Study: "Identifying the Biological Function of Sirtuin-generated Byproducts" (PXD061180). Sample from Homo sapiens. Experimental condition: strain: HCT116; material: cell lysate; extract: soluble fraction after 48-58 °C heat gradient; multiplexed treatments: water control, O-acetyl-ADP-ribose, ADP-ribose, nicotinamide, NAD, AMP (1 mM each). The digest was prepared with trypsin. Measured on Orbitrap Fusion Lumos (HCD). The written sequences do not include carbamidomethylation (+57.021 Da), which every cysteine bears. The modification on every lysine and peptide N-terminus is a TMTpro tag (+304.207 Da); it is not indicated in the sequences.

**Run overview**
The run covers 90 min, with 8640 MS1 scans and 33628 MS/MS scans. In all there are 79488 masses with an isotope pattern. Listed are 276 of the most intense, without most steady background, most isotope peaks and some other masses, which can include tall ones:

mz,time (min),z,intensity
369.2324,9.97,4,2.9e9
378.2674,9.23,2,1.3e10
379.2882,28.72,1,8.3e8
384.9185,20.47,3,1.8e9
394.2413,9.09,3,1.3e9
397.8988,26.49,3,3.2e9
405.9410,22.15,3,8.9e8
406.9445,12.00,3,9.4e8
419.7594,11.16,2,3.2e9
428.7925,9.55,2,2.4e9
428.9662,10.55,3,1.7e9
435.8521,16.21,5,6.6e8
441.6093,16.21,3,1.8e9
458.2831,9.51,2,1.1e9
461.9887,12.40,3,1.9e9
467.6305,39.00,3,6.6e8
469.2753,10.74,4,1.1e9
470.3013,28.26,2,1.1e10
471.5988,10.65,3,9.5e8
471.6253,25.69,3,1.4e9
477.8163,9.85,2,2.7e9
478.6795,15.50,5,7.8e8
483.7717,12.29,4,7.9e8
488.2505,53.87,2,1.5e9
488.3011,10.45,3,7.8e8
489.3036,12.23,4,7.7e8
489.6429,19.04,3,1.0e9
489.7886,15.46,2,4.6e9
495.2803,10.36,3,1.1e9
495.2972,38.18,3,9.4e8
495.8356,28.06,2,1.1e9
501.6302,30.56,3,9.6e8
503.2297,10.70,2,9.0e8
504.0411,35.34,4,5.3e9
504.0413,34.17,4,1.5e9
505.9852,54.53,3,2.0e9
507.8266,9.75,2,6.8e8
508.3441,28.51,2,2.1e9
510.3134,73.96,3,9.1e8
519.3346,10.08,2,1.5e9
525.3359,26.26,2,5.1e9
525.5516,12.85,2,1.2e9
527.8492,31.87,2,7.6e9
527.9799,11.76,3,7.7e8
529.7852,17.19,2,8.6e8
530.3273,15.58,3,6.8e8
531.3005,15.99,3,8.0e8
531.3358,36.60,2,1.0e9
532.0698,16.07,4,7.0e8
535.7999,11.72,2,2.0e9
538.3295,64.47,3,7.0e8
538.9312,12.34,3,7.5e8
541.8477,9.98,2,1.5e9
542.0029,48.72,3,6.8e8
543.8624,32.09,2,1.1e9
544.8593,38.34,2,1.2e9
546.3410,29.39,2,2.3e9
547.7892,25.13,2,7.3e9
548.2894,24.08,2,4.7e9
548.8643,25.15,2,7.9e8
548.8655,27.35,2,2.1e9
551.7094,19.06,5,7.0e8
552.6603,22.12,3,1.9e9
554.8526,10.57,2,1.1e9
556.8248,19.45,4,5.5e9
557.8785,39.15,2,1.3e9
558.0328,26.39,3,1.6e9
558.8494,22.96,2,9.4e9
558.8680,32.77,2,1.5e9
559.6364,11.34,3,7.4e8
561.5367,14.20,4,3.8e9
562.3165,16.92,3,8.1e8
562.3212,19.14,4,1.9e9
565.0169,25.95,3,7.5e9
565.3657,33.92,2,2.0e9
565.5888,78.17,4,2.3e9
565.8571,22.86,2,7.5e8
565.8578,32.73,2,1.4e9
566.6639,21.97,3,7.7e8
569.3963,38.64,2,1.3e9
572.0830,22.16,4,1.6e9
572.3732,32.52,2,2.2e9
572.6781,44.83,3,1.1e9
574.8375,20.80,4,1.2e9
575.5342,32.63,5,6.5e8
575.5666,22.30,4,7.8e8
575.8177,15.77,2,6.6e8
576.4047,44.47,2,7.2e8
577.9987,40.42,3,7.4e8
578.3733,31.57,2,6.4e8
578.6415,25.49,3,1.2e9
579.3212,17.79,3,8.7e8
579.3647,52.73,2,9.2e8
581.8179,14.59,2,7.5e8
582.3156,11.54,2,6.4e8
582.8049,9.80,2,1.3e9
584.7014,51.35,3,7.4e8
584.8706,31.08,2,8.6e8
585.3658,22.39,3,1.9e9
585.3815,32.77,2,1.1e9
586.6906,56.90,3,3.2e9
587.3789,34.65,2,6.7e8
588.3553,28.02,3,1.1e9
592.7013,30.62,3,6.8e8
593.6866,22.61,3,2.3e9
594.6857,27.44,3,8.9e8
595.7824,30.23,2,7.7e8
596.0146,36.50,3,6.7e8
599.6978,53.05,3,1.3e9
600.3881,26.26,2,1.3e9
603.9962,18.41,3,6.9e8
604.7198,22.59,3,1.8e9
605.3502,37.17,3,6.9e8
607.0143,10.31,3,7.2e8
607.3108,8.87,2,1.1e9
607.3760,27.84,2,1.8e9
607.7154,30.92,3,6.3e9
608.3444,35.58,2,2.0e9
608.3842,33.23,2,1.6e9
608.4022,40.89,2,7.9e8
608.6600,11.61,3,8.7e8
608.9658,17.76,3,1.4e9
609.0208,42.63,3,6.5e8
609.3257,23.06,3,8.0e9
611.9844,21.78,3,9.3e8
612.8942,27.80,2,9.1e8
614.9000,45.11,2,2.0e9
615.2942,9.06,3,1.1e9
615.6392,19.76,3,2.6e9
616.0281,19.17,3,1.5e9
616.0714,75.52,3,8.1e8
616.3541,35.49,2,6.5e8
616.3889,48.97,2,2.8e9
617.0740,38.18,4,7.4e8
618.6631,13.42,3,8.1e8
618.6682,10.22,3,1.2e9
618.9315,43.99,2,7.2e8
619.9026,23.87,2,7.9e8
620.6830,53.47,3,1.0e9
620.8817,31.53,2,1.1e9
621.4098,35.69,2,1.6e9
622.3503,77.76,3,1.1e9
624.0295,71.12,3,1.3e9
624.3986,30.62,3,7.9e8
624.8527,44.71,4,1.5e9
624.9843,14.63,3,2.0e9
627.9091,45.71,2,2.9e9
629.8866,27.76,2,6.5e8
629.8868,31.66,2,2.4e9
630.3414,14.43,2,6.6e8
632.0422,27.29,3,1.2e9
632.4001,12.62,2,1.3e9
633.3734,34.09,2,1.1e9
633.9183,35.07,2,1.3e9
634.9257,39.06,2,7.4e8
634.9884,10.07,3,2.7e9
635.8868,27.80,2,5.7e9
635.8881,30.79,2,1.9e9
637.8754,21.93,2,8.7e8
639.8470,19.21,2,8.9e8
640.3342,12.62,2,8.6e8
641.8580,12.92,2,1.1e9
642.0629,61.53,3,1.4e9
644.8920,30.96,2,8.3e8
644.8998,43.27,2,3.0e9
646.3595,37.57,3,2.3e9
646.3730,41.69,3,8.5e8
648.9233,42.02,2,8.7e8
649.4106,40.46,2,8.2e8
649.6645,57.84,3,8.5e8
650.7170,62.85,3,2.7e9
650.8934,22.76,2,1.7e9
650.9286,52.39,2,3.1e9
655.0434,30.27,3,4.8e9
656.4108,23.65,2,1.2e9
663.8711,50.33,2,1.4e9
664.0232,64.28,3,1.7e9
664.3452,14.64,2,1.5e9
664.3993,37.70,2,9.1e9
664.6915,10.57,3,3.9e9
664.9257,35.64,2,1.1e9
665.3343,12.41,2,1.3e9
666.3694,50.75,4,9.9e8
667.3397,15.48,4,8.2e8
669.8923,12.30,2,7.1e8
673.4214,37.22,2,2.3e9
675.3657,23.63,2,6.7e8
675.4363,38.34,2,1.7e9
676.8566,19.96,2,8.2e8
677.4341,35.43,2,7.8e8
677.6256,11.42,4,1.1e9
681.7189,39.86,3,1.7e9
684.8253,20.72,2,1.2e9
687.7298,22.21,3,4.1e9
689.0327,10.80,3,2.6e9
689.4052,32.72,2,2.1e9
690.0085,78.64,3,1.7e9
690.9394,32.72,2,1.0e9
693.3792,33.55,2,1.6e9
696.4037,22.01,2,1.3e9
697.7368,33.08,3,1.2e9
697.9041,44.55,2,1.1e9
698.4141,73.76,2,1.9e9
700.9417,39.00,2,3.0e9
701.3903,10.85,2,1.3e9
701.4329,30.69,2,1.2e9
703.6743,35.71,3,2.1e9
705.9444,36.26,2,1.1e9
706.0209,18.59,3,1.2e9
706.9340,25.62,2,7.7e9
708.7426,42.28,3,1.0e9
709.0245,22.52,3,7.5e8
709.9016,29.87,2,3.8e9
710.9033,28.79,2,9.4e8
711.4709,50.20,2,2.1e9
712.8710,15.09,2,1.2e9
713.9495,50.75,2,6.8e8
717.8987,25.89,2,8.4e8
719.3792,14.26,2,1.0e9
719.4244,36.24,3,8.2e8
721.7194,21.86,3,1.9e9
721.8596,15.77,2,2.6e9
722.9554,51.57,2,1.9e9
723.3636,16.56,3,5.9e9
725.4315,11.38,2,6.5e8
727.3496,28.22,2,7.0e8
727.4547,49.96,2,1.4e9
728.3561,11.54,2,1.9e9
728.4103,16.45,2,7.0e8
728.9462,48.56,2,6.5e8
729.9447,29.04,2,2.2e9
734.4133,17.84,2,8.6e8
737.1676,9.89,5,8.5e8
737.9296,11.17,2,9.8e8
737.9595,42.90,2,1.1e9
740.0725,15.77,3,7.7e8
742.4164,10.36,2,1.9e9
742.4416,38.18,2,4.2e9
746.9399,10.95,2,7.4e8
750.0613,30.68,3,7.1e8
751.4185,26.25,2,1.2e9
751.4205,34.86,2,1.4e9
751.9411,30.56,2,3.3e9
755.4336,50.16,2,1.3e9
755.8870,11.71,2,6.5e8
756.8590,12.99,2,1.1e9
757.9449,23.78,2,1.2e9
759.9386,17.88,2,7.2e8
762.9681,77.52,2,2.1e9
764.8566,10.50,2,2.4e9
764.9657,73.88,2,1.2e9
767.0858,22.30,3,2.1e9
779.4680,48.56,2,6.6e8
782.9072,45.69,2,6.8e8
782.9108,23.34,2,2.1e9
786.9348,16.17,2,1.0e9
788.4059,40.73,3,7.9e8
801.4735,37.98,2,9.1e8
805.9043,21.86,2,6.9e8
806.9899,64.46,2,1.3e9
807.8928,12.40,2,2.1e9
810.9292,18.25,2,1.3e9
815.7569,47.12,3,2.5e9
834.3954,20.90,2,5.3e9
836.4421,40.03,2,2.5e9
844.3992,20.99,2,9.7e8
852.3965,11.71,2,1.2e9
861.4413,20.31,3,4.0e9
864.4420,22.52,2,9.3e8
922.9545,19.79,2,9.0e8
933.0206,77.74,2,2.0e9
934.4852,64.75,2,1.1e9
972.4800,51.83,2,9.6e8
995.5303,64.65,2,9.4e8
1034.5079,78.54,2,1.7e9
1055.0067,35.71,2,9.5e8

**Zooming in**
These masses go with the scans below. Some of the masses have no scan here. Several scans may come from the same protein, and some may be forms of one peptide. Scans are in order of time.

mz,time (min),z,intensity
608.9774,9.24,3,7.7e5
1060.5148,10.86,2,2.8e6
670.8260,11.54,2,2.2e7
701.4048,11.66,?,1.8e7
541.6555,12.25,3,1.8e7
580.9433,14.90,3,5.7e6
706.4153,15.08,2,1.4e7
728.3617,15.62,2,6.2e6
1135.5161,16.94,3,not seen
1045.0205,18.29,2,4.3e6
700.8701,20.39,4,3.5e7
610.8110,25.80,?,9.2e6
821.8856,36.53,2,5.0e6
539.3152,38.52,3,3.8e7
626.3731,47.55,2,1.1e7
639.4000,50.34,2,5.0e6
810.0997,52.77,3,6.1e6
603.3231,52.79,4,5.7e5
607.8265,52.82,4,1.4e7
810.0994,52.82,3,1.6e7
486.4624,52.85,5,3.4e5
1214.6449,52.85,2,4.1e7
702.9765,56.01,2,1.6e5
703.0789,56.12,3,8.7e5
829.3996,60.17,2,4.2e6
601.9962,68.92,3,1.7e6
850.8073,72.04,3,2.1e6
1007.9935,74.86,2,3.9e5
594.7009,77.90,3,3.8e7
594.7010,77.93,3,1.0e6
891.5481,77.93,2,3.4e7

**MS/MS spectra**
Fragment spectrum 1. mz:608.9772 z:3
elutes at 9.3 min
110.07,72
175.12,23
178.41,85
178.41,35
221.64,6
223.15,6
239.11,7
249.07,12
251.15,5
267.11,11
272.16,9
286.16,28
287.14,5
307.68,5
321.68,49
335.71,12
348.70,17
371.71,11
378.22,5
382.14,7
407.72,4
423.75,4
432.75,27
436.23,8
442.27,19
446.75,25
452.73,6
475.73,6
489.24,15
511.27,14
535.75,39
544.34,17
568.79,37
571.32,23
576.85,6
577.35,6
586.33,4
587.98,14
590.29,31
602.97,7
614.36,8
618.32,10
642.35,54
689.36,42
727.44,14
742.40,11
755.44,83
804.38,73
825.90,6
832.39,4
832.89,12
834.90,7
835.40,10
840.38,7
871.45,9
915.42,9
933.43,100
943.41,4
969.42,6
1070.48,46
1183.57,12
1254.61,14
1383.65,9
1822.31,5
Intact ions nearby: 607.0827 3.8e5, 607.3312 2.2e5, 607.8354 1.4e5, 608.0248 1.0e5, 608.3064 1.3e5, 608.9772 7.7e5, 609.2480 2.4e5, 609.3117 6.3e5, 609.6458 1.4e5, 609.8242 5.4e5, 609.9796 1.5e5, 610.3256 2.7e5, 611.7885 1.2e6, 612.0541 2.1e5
What each peak is:
  175.12 y1
  489.24 y4
  590.29 y5
  689.36 y6
  804.38 y7
  933.43 y8
  1070.48 y9
  535.75 y9++
  1183.57 y10
  1254.61 y11
  1383.65 y12
  442.27 b1
  221.64 b1++
  571.32 b2
  286.16 b2++
  642.35 b3
  321.68 b3++
  755.44 b4
  378.22 b4++
  446.75 b5++
  511.27 b6++
  568.79 b7++
  618.32 b8++
  825.90 b12++
  287.14 y2-NH3
  915.42 y8-H2O
  614.36 a3
  727.44 a4
  602.97 parent-H2O+++
  223.15 internal LH-CO
  239.11 internal HE-CO
  251.15 internal LH
  267.11 internal HE
  382.14 internal HED
  110.07 immonium H
Proposed peptides:
1. HEALHEDVTGQER (0.99)
From: G patch domain-containing protein 3 (GPATCH3, Q96I76)

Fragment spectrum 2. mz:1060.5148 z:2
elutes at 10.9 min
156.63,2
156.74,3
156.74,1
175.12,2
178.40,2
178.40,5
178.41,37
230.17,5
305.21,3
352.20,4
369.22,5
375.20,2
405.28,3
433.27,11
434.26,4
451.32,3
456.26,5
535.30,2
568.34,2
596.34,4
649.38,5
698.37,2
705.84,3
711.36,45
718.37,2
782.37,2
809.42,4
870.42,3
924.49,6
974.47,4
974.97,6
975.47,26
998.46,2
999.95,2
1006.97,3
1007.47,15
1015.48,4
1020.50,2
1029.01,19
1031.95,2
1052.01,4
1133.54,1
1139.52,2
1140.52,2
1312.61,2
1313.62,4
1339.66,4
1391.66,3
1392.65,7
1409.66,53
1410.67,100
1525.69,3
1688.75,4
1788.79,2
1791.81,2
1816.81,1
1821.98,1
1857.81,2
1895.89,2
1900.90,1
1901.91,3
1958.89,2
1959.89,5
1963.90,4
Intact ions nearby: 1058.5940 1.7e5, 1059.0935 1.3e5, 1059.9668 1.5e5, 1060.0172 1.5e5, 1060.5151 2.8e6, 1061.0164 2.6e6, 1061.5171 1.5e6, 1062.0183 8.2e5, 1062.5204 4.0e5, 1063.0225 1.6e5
What each peak is:
  175.12 y1
  369.22 y3
  456.26 y4
  1015.48 y9
  1312.61 y12
  1409.66 y13
  433.27 b1
  596.34 b2
  711.36 b3
  352.20 y3-NH3
  998.46 y9-NH3
  1391.66 y13-H2O
  405.28 a1
  568.34 a2
  1052.01 parent-NH3++
  305.21 whole tag
Proposed peptides:
1. QYDPPAESQQSESPPR (0.99)
From: Kinesin light chain 3 (KLC3, Q6P597)

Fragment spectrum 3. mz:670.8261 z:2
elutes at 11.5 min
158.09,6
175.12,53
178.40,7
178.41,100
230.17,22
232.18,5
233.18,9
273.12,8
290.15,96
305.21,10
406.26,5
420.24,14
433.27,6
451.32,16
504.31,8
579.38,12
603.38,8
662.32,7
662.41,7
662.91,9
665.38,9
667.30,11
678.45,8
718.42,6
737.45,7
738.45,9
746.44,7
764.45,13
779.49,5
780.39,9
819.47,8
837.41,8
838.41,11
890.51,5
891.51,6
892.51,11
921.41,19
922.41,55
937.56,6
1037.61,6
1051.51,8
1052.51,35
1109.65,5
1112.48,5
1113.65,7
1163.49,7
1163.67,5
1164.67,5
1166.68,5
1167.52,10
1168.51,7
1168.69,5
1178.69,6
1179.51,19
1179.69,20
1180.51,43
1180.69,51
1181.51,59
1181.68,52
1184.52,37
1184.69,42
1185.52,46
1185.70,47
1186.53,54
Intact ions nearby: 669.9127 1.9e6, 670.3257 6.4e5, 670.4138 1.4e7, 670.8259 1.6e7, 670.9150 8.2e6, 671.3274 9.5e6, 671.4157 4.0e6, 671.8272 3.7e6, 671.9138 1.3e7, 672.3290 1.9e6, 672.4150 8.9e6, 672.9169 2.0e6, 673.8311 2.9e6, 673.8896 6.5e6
What each peak is:
  175.12 y1
  290.15 y2
  921.41 y8
  420.24 b1
  667.30 b3
  780.39 b4
  837.41 b5
  1051.51 b7
  158.09 y1-NH3
  273.12 y2-NH3
  305.21 whole tag
Proposed peptides:
1. DSCIGVDDR (0.99)
From: SPRY domain-containing protein 4 (SPRYD4, Q8WW59)

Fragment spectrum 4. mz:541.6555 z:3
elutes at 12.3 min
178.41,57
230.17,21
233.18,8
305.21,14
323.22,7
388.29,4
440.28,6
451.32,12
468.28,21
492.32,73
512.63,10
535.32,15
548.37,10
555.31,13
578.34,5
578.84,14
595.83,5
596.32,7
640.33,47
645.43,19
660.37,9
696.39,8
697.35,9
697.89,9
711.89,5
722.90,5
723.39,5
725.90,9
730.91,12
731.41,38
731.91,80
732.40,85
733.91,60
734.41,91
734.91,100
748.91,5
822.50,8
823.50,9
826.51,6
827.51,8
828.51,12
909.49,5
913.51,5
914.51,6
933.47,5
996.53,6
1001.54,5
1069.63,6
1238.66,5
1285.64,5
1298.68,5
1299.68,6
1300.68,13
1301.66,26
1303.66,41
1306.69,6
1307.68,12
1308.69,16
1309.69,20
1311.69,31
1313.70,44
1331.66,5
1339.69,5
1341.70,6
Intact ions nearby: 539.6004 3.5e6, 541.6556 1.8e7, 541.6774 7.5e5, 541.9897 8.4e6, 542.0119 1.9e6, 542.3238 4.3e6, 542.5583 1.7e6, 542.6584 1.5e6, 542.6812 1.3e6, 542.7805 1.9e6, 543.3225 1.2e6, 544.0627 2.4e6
What each peak is: none
Proposed peptides: no reliable match

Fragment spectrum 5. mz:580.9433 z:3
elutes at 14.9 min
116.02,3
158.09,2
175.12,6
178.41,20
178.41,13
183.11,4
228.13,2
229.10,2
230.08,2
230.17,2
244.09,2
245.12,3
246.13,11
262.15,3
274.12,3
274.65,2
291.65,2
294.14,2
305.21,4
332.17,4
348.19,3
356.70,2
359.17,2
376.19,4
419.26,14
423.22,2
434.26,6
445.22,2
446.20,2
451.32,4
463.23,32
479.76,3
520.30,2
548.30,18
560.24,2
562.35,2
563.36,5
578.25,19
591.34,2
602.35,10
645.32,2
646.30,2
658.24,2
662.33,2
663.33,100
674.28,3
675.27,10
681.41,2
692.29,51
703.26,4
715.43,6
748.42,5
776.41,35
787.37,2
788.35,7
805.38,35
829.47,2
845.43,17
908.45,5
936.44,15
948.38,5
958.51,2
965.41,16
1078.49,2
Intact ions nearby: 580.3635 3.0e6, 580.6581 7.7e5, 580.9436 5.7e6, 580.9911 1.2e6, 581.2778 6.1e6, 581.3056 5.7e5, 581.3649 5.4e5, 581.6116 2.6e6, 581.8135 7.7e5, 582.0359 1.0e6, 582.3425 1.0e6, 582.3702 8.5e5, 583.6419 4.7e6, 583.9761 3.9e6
What each peak is:
  175.12 y1
  262.15 y2
  376.19 y3
  463.23 y4
  578.25 y5
  692.29 y6
  805.38 y7
  965.41 y8
  1078.49 y9
  419.26 b1
  548.30 b2
  663.33 b3
  776.41 b4
  936.44 b5
  158.09 y1-NH3
  245.12 y2-NH3
  359.17 y3-NH3
  445.22 y4-H2O
  446.20 y4-NH3
  560.24 y5-H2O
  674.28 y6-H2O
  675.27 y6-NH3
  787.37 y7-H2O
  788.35 y7-NH3
  948.38 y8-NH3
  645.32 b3-H2O
  646.30 b3-NH3
  520.30 a2
  748.42 a4
  908.45 a5
  228.13 internal LN
  230.08 internal ND
  246.13 internal LC-CO
  274.12 internal LC
  305.21 whole tag
Proposed peptides:
1. NEDLCLNDSNSR (0.99)
From: Zinc finger FYVE domain-containing protein 16 (ZFYVE16, Q7Z3T8)

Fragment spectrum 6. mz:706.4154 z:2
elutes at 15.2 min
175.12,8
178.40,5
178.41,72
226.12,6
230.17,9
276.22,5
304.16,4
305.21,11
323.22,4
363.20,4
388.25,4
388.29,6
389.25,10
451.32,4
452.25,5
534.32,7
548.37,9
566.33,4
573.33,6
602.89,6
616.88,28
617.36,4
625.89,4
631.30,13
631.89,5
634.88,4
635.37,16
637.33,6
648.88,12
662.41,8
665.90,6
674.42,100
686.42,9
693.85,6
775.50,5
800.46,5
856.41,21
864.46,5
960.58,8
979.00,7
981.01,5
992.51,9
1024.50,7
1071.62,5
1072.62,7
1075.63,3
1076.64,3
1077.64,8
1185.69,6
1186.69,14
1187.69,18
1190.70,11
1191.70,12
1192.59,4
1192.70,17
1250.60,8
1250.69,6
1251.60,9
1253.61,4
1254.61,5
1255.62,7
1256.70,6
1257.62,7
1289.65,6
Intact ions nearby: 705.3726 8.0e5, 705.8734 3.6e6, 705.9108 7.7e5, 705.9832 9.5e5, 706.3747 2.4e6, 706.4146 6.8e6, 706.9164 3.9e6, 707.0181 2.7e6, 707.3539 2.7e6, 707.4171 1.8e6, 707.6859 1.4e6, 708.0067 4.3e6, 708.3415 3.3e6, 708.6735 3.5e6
What each peak is:
  548.37 y2
  662.41 y3
  775.50 y4
  388.25 y4++
  960.58 y6
  452.25 b1
  637.33 b3
  864.46 b5
  648.88 b6++
  573.33 b3-CH4SO
  686.42 b4-CH4SO
  800.46 b5-CH4SO
  674.42 parent-CH4SO++
  305.21 whole tag
Proposed peptides:
1. M(+15.99)GQINKP (0.65)
2. anything else (0.35)
From: Glia-derived nexin (SERPINE2, P07093), if the peptide is right

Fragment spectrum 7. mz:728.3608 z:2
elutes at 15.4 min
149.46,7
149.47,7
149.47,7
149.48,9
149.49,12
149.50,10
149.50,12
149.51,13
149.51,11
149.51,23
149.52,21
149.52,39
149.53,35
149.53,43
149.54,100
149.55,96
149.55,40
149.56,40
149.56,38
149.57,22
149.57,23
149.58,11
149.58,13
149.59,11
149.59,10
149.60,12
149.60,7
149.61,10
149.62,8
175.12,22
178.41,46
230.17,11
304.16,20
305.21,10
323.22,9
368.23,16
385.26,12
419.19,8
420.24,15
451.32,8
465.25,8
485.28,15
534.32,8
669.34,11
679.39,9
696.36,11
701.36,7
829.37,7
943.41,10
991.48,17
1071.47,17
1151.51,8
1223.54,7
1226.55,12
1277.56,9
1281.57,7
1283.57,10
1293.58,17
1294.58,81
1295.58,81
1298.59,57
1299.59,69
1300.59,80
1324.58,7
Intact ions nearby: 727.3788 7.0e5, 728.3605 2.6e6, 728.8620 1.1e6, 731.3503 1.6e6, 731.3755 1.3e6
What each peak is:
  175.12 y1
  385.26 y3
  991.48 y8
  465.25 b1
  669.34 b3
  829.37 b4
  943.41 b5
  1071.47 b6
  368.23 y3-NH3
  305.21 whole tag
Proposed peptides:
1. CGFCNQPIR (0.90)
From: Transforming growth factor beta-1-induced transcript 1 protein (TGFB1I1, O43294)

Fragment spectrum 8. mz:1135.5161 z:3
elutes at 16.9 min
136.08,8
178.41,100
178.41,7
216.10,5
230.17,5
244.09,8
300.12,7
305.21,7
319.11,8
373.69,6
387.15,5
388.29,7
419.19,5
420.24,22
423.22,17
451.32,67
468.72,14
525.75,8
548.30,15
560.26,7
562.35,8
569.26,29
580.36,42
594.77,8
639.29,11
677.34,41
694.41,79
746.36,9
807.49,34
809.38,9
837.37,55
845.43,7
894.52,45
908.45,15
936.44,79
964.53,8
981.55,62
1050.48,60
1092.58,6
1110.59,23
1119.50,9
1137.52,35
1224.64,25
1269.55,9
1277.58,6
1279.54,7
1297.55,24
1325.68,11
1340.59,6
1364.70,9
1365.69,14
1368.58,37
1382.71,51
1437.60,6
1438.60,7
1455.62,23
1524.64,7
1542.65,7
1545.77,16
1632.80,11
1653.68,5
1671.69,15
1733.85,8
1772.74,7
What each peak is:
  451.32 y1
  580.36 y2
  694.41 y3
  807.49 y4
  894.52 y5
  981.55 y6
  1110.59 y7
  1224.64 y8
  1325.68 y9
  1382.71 y10
  1545.77 y11
  1632.80 y12
  1733.85 y13
  420.24 b1
  548.30 b2
  677.34 b3
  837.37 b4
  936.44 b5
  1050.48 b6
  1137.52 b7
  1297.55 b8
  1368.58 b9
  1455.62 b10
  1542.65 b11
  1671.69 b12
  1772.74 b13
  562.35 y2-H2O
  964.53 y6-NH3
  1092.58 y7-H2O
  1364.70 y10-H2O
  1365.69 y10-NH3
  1119.50 b7-H2O
  1279.54 b8-H2O
  1437.60 b10-H2O
  1438.60 b10-NH3
  1524.64 b11-H2O
  1653.68 b12-H2O
  809.38 a4
  908.45 a5
  1269.55 a8
  1340.59 a9
  216.10 internal TN
  244.09 internal NE
  319.11 internal SCA
  136.08 immonium Y
  305.21 whole tag
Proposed peptides:
1. DQECVNSCASSETSYGTNESSLNEK (0.99)
From: Zinc finger FYVE domain-containing protein 16 (ZFYVE16, Q7Z3T8)

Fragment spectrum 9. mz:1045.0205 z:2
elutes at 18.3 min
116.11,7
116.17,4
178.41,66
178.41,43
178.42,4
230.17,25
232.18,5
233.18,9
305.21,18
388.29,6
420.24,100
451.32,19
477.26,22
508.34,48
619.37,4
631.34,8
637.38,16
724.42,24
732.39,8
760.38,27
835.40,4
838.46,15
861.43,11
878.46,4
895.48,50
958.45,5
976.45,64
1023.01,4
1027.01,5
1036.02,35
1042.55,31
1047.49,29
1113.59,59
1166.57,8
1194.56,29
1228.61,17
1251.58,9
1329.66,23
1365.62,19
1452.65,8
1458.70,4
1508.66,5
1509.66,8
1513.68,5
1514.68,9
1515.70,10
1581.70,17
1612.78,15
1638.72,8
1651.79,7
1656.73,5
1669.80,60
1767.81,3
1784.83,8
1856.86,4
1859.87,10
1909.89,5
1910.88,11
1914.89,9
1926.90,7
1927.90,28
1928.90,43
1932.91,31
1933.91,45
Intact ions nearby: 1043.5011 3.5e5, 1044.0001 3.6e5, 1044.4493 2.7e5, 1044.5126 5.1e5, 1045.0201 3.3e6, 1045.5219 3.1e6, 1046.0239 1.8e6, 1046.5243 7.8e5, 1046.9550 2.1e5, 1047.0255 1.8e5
What each peak is:
  451.32 y1
  508.34 y2
  637.38 y3
  724.42 y4
  838.46 y5
  895.48 y6
  1042.55 y7
  1113.59 y8
  1228.61 y9
  1329.66 y10
  1458.70 y11
  1612.78 y13
  1669.80 y14
  835.40 y14++
  420.24 b1
  477.26 b2
  631.34 b4
  760.38 b5
  861.43 b6
  976.45 b7
  1047.49 b8
  1194.56 b9
  1251.58 b10
  1365.62 b11
  1452.65 b12
  1581.70 b13
  1638.72 b14
  619.37 y3-H2O
  878.46 y6-NH3
  1651.79 y14-H2O
  958.45 b7-H2O
  732.39 a5
  1166.57 a9
  1036.02 parent-H2O++
  305.21 whole tag
Proposed peptides:
1. DGPGETDAFGNSEGK (0.99)
From: Isoform 3 of Glutaminase kidney isoform, mitochondrial (GLS, O94925-3) (or a close relative)

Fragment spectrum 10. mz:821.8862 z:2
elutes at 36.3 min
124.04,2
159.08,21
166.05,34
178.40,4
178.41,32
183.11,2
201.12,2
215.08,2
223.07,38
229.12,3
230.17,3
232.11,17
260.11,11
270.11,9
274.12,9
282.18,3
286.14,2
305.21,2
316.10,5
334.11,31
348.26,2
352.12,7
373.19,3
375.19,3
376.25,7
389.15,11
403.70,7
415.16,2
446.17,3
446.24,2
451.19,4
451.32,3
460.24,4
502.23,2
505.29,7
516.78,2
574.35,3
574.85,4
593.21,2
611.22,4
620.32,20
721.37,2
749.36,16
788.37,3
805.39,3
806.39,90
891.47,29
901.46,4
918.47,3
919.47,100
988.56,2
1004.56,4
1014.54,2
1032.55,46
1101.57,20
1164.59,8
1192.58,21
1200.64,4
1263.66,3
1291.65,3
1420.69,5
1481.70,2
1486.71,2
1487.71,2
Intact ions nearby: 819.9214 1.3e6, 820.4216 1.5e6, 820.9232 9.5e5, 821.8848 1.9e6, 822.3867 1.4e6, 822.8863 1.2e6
What each peak is:
  166.05 y1
  223.07 y2
  352.12 y3
  451.19 y4
  611.22 y5
  376.25 b1
  505.29 b2
  620.32 b3
  749.36 b4
  806.39 b5
  919.47 b6
  1032.55 b7
  1192.58 b8
  1291.65 b9
  1420.69 b10
  159.08 y2-CH4SO
  334.11 y3-H2O
  593.21 y5-H2O
  788.37 b5-H2O
  901.46 b6-H2O
  1014.54 b7-H2O
  348.26 a1
  721.37 a4
  891.47 a6
  1004.56 a7
  1164.59 a8
  1263.66 a9
  201.12 internal VE-CO
  229.12 internal VE
  232.11 internal CV-CO
  260.11 internal CV
  274.12 internal IC
  286.14 internal VEG
  373.19 internal ICV
  389.15 internal CVE
  446.17 internal CVEG
  502.23 internal ICVE
  305.21 whole tag
Proposed peptides:
1. AEDEGIICVEGM(+15.99) (0.99)
From: Dihydrolipoyl dehydrogenase, mitochondrial (DLD, P09622)

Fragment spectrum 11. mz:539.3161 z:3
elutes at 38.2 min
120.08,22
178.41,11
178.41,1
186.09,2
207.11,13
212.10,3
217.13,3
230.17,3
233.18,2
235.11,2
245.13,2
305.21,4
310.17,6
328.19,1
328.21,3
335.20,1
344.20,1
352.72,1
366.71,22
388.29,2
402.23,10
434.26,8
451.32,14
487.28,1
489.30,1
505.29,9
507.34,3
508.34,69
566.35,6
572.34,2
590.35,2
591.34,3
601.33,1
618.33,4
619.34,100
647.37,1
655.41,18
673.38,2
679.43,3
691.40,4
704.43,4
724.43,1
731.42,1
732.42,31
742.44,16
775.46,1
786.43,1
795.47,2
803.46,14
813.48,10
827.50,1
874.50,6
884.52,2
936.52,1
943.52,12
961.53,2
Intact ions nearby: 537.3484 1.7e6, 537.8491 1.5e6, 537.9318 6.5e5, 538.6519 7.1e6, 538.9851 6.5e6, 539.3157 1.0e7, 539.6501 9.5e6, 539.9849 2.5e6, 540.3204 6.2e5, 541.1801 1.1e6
What each peak is:
  451.32 y1
  508.34 y2
  655.41 y3
  328.21 y3++
  742.44 y4
  813.48 y5
  884.52 y6
  434.26 b1
  505.29 b2
  619.34 b3
  732.42 b4
  803.46 b5
  874.50 b6
  961.53 b7
  724.43 y4-H2O
  795.47 y5-H2O
  487.28 b2-H2O
  601.33 b3-H2O
  786.43 b5-NH3
  943.52 b7-H2O
  591.34 a3
  704.43 a4
  775.46 a5
  186.09 internal AN
  207.11 internal SF-CO
  235.11 internal SF
  120.08 immonium F
  305.21 whole tag
Proposed peptides:
1. EANLAASFGK (0.99)
From: Dihydrolipoyl dehydrogenase, mitochondrial (DLD, P09622)

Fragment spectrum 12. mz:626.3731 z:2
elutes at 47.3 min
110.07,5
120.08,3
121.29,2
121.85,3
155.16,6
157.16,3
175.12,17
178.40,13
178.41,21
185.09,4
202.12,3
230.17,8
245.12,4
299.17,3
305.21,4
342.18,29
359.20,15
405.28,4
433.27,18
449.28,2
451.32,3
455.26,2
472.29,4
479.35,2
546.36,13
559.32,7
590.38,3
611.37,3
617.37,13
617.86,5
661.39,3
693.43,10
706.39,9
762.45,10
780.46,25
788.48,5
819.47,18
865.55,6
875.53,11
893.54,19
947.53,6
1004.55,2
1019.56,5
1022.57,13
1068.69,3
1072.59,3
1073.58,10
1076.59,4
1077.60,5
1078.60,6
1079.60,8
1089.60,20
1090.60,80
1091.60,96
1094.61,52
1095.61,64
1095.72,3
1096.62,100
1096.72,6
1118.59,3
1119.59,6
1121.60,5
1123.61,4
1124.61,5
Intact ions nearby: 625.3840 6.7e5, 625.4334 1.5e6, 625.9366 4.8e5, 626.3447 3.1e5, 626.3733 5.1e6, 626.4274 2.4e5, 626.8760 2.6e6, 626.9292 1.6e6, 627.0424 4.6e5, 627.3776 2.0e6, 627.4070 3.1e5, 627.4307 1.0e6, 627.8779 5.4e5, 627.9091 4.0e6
What each peak is:
  175.12 y1
  359.20 y3
  472.29 y4
  559.32 y5
  706.39 y6
  819.47 y7
  433.27 b1
  546.36 b2
  693.43 b3
  780.46 b4
  893.54 b5
  245.12 y2-NH3
  342.18 y3-NH3
  455.26 y4-NH3
  762.45 b4-H2O
  875.53 b5-H2O
  405.28 a1
  865.55 a5
  617.37 parent-H2O++
  617.86 parent-NH3++
  120.08 immonium F
  305.21 whole tag
Proposed peptides:
1. QLFSLPSR (0.99)
From: Zinc finger FYVE domain-containing protein 16 (ZFYVE16, Q7Z3T8)

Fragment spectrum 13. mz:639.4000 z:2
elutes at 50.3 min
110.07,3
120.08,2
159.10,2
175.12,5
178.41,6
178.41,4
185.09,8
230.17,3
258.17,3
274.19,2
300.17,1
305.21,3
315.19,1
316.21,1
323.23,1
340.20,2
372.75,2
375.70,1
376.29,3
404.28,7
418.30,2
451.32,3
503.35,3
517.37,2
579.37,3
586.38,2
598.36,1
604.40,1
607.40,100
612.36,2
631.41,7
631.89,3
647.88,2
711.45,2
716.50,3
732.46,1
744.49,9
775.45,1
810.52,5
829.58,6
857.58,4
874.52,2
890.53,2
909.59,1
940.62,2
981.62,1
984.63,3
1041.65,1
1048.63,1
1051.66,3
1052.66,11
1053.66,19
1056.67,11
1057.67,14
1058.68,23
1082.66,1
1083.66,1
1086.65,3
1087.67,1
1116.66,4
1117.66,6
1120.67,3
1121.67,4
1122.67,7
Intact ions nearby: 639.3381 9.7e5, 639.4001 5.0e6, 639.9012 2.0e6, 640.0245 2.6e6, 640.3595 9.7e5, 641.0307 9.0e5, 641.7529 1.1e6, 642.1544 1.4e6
What each peak is:
  175.12 y1
  274.19 y2
  775.45 y6
  874.52 y7
  404.28 b1
  503.35 b2
  631.41 b3
  744.49 b4
  857.58 b5
  711.45 y6-CH4SO
  810.52 y7-CH4SO
  940.62 b6-CH4SO
  1086.65 b7-NH3
  376.29 a1
  716.50 a4
  829.58 a5
  607.40 parent-CH4SO++
  305.21 whole tag
Proposed peptides:
1. VVQIIM(+15.99)VR (0.90)
From: Patatin-like phospholipase domain-containing protein 6 (PNPLA6, Q8IY17) (or a close relative)

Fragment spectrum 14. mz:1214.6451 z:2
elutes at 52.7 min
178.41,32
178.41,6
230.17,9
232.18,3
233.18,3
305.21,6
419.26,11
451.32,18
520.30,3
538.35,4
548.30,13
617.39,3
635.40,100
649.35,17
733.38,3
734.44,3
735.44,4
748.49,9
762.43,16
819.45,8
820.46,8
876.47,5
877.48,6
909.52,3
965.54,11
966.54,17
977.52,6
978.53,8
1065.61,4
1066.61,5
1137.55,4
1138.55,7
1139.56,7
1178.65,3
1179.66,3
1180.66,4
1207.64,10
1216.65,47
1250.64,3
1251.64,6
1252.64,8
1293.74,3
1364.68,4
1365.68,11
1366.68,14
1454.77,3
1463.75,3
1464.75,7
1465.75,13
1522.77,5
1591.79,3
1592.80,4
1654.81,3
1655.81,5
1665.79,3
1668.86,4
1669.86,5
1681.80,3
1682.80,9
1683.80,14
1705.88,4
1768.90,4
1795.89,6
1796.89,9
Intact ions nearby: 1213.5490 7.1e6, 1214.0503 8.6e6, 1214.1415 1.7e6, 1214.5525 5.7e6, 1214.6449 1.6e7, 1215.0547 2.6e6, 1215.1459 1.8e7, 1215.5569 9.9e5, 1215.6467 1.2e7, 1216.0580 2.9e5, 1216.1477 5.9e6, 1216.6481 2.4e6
What each peak is:
  451.32 y1
  538.35 y2
  635.40 y3
  748.49 y4
  965.54 y6
  1178.65 y8
  419.26 b1
  548.30 b2
  649.35 b3
  762.43 b4
  819.45 b5
  876.47 b6
  977.52 b7
  1137.55 b8
  1250.64 b9
  1364.68 b10
  1463.75 b11
  617.39 y3-H2O
  1592.80 y12-NH3
  520.30 a2
  734.44 a4
  305.21 whole tag
  820.46 b5 iso1
  1179.66 y8 iso1
  1180.66 y8 iso2
Proposed peptides:
1. NETLGGTCLNVGCIPSK (0.99)
From: Dihydrolipoyl dehydrogenase, mitochondrial (DLD, P09622)

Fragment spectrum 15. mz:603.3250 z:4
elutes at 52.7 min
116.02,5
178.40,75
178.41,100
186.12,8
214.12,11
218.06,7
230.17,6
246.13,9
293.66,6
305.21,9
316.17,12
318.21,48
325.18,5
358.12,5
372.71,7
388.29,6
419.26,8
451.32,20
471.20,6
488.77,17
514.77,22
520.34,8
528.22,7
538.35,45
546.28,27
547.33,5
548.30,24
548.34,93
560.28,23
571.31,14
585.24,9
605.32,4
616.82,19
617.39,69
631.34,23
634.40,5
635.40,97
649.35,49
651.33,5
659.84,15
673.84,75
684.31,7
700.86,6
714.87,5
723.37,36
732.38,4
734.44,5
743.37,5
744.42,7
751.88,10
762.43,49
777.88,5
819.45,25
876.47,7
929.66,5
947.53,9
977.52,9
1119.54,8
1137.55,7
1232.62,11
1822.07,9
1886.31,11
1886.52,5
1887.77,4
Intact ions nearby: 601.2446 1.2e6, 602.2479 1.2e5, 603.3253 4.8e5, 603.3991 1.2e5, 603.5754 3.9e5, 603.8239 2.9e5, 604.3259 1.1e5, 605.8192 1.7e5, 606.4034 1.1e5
What each peak is: none
Proposed peptides: none found

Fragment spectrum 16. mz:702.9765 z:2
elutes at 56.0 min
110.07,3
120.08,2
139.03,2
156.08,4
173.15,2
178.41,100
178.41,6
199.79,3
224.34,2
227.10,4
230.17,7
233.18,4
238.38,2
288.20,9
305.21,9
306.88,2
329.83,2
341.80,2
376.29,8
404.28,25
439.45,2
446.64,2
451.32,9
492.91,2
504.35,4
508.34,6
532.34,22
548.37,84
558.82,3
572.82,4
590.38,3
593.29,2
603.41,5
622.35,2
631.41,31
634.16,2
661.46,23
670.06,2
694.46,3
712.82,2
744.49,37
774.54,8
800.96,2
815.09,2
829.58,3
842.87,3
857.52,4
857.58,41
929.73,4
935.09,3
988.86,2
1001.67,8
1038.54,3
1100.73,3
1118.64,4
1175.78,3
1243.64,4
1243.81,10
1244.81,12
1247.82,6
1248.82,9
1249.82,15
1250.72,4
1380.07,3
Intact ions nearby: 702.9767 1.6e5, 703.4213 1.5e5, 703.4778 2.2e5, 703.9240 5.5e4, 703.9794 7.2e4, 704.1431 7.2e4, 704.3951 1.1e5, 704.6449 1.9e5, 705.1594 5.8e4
What each peak is:
  451.32 y1
  548.37 y2
  661.46 y3
  774.54 y4
  1001.67 y6
  404.28 b1
  532.34 b2
  631.41 b3
  744.49 b4
  857.58 b5
  376.29 a1
  504.35 a2
  603.41 a3
  694.46 parent-NH3++
  305.21 whole tag
Proposed peptides:
1. VQVILPK (0.98)
From: Glia-derived nexin (SERPINE2, P07093)

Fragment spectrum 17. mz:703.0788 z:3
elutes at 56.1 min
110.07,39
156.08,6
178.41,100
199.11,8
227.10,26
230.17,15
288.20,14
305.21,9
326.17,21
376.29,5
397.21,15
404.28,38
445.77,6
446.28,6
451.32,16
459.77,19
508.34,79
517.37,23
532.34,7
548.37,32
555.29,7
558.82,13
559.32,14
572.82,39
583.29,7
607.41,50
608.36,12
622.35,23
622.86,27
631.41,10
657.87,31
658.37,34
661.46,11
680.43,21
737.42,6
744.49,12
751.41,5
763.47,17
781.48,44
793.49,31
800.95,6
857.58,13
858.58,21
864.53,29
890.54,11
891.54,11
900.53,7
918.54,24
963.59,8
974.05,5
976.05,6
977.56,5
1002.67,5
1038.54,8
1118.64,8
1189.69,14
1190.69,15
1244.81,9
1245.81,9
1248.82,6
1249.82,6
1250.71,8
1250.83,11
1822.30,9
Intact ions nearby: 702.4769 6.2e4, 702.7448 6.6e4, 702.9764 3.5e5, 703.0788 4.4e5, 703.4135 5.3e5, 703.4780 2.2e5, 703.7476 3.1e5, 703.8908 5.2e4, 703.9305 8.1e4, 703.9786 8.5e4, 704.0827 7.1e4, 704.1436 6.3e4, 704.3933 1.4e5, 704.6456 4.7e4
What each peak is:
  451.32 y1
  508.34 y2
  607.41 y3
  793.49 y4
  864.53 y5
  963.59 y6
  1189.69 y8
  404.28 b1
  517.37 b2
  680.43 b3
  781.48 b4
  918.54 b5
  459.77 b5++
  572.82 b7++
  622.35 b8++
  657.87 b9++
  763.47 b4-H2O
  900.53 b5-H2O
  376.29 a1
  890.54 a5
  199.11 internal PE-CO
  227.10 internal PE
  326.17 internal PEV
  397.21 internal PEVA
  583.29 internal PEVAW
  110.07 immonium H
  305.21 whole tag
  622.86 b8++ iso1
  658.37 b9++ iso1
  891.54 a5 iso1
  1190.69 y8 iso1
Proposed peptides:
1. VIYTHPEVAWVGK (0.99)
From: Dihydrolipoyl dehydrogenase, mitochondrial (DLD, P09622)

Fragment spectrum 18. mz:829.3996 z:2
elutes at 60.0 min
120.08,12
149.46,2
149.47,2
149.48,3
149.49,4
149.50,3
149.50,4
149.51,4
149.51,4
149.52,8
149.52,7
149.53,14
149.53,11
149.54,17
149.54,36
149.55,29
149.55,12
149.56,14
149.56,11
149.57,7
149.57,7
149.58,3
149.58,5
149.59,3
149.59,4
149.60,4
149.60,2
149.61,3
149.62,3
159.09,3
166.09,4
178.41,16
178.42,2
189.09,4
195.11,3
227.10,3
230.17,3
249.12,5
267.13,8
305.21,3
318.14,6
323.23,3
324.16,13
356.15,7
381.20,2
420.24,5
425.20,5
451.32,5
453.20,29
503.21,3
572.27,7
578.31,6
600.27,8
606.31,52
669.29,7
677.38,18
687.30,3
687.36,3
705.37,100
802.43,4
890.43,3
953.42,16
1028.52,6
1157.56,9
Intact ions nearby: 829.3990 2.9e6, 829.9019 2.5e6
What each peak is:
  166.09 y1
  267.13 y2
  953.42 y8
  420.24 b1
  606.31 b3
  705.37 b4
  802.43 b5
  1028.52 b7
  1157.56 b8
  249.12 y2-H2O
  687.36 b4-H2O
  578.31 a3
  677.38 a4
  324.16 internal PPE
  356.15 internal PEE
  453.20 internal PPEE
  503.21 internal PEEF
  600.27 internal PPEEF
  687.30 internal PPEEFS
  120.08 immonium F
  305.21 whole tag
Proposed peptides:
1. DGEVPPEEFSTF (0.99)
From: Peptidyl-prolyl cis-trans isomerase FKBP10 (FKBP10, Q96AY3)

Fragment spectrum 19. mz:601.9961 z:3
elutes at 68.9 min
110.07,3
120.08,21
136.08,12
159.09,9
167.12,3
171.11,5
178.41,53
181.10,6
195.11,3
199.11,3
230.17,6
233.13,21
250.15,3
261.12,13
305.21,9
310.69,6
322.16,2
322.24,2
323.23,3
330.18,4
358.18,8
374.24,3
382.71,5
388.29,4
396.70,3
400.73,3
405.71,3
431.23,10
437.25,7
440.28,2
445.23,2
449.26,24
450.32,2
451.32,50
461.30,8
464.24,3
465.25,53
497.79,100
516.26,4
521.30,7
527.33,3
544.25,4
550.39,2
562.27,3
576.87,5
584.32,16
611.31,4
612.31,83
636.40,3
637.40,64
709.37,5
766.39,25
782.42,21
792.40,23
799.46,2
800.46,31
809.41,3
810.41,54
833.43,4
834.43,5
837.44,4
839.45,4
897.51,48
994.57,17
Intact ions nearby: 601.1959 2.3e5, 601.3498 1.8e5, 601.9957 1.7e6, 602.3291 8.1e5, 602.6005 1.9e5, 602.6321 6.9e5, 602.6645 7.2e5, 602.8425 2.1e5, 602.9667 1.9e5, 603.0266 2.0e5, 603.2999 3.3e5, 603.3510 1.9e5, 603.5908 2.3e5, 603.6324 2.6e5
What each peak is:
  451.32 y1
  637.40 y2
  800.46 y3
  400.73 y3++
  897.51 y4
  449.26 y4++
  994.57 y5
  497.79 y5++
  465.25 b1
  612.31 b2
  709.37 b3
  810.41 b4
  310.69 y2-NH3++
  792.40 b4-H2O
  437.25 a1
  584.32 a2
  782.42 a4
  167.12 internal PP-CO
  171.11 internal PT-CO
  181.10 internal PT-H2O
  195.11 internal PP
  199.11 internal PT
  233.13 internal PY-CO
  261.12 internal PY
  358.18 internal PPY
  544.25 internal PPYW
  120.08 immonium F
  136.08 immonium Y
  159.09 immonium W
  305.21 whole tag
Proposed peptides:
1. CFPTPPYWK (0.99)
From: Ral GTPase-activating protein subunit beta (RALGAPB, Q86X10)

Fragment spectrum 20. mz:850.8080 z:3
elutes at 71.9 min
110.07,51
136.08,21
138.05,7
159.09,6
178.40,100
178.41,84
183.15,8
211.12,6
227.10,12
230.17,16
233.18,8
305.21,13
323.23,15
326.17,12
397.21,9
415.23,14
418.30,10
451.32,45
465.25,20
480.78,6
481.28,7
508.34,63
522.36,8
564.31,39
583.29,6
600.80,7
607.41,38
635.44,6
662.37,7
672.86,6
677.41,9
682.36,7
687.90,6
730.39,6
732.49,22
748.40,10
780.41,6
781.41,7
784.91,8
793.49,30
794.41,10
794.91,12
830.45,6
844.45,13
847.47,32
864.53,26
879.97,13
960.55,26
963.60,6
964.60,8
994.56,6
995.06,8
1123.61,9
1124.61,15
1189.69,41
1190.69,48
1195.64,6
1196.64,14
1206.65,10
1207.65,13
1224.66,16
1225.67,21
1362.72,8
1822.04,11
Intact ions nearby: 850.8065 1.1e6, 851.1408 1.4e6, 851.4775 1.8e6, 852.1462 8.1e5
Compared with scan 17, this peptide measures about 443.19 Da heavier. Recurring here: scan 17's y1, y2, y3, y4, y5, y6 and y8. Shifted by that mass, divided by the ion's charge: that scan's b1 to 847.47 (b5 here), b2 to 960.55 (b6 here), b3 to 1123.61 (b7 here), b4 to 1224.66 (b8 here), b7++ to 794.41 (b11++ here).
What each peak is:
  451.32 y1
  508.34 y2
  607.41 y3
  793.49 y4
  864.53 y5
  963.60 y6
  1189.69 y8
  465.25 b1
  564.31 b2
  748.40 b4
  847.47 b5
  960.55 b6
  1123.61 b7
  1224.66 b8
  794.41 b11++
  730.39 b4-H2O
  1206.65 b8-H2O
  227.10 internal PE
  326.17 internal PEV
  397.21 internal PEVA
  583.29 internal PEVAW
  682.36 internal PEVAWV
  110.07 immonium H
  136.08 immonium Y
  159.09 immonium W
  305.21 whole tag
  794.91 b11++ iso1
  1190.69 y8 iso1
  1207.65 b8-H2O iso1
  1225.67 b8 iso1
Proposed peptides:
1. CVPSVIYTHPEVAWVGK (0.99)
From: Dihydrolipoyl dehydrogenase, mitochondrial (DLD, P09622)

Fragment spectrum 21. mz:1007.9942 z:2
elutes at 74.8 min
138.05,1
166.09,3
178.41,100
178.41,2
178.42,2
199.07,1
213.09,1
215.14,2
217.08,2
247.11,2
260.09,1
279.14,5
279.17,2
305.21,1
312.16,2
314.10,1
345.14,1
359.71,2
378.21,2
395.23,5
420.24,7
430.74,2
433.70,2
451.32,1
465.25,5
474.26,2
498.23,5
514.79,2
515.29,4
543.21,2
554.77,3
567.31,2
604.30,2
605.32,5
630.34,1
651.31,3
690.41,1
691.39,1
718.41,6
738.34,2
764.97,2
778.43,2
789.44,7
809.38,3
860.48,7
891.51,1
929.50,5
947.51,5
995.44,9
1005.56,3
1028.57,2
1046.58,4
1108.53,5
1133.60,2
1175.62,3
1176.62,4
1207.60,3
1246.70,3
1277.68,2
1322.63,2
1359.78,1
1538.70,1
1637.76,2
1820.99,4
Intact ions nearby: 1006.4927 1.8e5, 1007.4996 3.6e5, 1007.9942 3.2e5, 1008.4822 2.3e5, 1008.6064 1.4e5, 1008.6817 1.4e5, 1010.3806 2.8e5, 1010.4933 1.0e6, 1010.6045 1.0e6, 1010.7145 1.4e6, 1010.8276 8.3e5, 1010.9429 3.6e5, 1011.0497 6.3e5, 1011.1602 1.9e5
What each peak is:
  279.14 y2
  378.21 y3
  420.24 b1
  651.31 b3
  738.34 b4
  809.38 b5
  995.44 b7
  1108.53 b8
  1207.60 b9
  1322.63 b10
  1538.70 b12
  1637.76 b13
  215.14 y2-CH4SO
  305.21 whole tag
Proposed peptides:
1. DCASAGELVDSEVVM(+15.99)L (0.90)
From: Dysbindin (DTNBP1, Q96EV8)

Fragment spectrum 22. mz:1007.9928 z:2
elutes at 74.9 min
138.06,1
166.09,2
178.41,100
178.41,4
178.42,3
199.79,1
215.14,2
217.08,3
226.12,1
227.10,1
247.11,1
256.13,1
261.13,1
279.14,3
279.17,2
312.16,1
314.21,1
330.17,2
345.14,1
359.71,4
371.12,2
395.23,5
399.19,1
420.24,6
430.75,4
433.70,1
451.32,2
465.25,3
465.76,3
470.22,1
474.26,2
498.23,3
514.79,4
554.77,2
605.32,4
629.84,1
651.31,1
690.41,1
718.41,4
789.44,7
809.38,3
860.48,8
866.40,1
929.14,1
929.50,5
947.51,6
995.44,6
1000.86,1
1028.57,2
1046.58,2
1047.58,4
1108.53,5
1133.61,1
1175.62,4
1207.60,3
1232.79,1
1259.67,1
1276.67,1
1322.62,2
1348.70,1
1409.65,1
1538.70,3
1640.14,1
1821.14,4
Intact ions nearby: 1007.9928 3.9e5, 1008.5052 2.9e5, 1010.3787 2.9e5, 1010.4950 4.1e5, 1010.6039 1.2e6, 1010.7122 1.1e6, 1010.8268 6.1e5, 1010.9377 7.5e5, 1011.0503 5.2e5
The same precursor as scan 21 and at about the same time. Recurring here: that scan's b3, b5, b7, b8, b9, b10, b12 and y2.
What each peak is:
  279.14 y2
  420.24 b1
  651.31 b3
  809.38 b5
  866.40 b6
  995.44 b7
  1108.53 b8
  1207.60 b9
  1322.62 b10
  1409.65 b11
  1538.70 b12
  215.14 y2-CH4SO
  261.13 y2-H2O
  314.21 y3-CH4SO
Proposed peptides:
1. DCASAGELVDSEVVM(+15.99)L (0.90)
From: Dysbindin (DTNBP1, Q96EV8)

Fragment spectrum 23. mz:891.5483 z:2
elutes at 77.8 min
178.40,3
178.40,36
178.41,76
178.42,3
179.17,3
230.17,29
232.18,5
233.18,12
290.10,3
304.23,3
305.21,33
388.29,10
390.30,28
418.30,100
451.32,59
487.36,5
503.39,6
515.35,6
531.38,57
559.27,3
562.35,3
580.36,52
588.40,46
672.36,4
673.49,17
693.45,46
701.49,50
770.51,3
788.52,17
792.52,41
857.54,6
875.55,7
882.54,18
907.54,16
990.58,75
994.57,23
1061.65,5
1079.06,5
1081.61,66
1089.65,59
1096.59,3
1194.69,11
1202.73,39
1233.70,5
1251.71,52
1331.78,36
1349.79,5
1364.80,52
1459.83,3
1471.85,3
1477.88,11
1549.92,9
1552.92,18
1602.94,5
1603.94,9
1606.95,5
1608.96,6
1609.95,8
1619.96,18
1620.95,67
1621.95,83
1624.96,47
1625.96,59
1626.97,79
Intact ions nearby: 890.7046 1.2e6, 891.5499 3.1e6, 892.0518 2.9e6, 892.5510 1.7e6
What each peak is:
  451.32 y1
  580.36 y2
  693.45 y3
  792.52 y4
  907.54 y5
  994.57 y6
  1081.61 y7
  1194.69 y8
  1251.71 y9
  1364.80 y10
  418.30 b1
  531.38 b2
  588.40 b3
  701.49 b4
  788.52 b5
  875.55 b6
  990.58 b7
  1089.65 b8
  1202.73 b9
  1331.78 b10
  562.35 y2-H2O
  1233.70 y9-H2O
  770.51 b5-H2O
  857.54 b6-H2O
  390.30 a1
  503.39 a2
  673.49 a4
  1061.65 a8
  882.54 parent-H2O++
  290.10 internal SSD
  305.21 whole tag
Proposed peptides:
1. LLGISSDVIEK (0.99)
From: Gastrotropin (FABP6, P51161)

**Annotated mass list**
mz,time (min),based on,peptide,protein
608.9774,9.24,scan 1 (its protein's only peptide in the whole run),HEALHEDVTGQER,GPATCH3 (rests on one peptide)
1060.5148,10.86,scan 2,QYDPPAESQQSESPPR,KLC3
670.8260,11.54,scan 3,DSCIGVDDR,SPRYD4
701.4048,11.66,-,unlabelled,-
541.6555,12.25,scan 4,unlabelled,-
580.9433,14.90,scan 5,NEDLCLNDSNSR,ZFYVE16
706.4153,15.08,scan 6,M(+15.99)GQINKP (uncertain),"SERPINE2, if the peptide is right"
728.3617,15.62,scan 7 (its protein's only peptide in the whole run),CGFCNQPIR,TGFB1I1 (rests on one peptide)
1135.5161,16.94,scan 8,DQECVNSCASSETSYGTNESSLNEK,ZFYVE16
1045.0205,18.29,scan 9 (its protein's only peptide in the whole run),DGPGETDAFGNSEGK,GLS (or a close relative) (rests on one peptide)
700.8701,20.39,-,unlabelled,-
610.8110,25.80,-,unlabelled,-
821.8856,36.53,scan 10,AEDEGIICVEGM(+15.99),DLD
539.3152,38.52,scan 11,EANLAASFGK,DLD
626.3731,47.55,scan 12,QLFSLPSR,ZFYVE16
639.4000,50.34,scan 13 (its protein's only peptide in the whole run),VVQIIM(+15.99)VR,PNPLA6 (or a close relative) (rests on one peptide)
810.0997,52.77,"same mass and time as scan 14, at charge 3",NETLGGTCLNVGCIPSK,DLD
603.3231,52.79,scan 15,unlabelled,-
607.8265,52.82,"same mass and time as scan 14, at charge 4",NETLGGTCLNVGCIPSK,DLD
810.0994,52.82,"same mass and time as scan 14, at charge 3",NETLGGTCLNVGCIPSK,DLD
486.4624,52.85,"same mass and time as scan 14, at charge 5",NETLGGTCLNVGCIPSK,DLD
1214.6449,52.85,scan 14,NETLGGTCLNVGCIPSK,DLD
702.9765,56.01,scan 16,VQVILPK,SERPINE2
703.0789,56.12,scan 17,VIYTHPEVAWVGK,DLD
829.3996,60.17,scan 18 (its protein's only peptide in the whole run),DGEVPPEEFSTF,FKBP10 (rests on one peptide)
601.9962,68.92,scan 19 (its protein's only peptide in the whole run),CFPTPPYWK,RALGAPB (rests on one peptide)
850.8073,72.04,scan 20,CVPSVIYTHPEVAWVGK,DLD
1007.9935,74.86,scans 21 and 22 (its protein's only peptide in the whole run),DCASAGELVDSEVVM(+15.99)L,DTNBP1 (rests on one peptide)
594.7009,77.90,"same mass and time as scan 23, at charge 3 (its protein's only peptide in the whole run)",LLGISSDVIEK,FABP6 (rests on one peptide)
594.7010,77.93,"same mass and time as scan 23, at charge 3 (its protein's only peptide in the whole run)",LLGISSDVIEK,FABP6 (rests on one peptide)
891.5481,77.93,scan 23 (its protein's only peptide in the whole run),LLGISSDVIEK,FABP6 (rests on one peptide)

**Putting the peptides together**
- Scans 5, 8 and 12: 3 peptides of Zinc finger FYVE domain-containing protein 16 (ZFYVE16, Q7Z3T8). These scans cover residues 59-83, 309-320 and 651-658 of its 1539 residues.
- Scans 10, 11, 14, 17 and 20: 5 peptides of Dihydrolipoyl dehydrogenase, mitochondrial (DLD, P09622). These scans cover residues 73-89, 366-377, 388-404 and 496-505 of its 509 residues.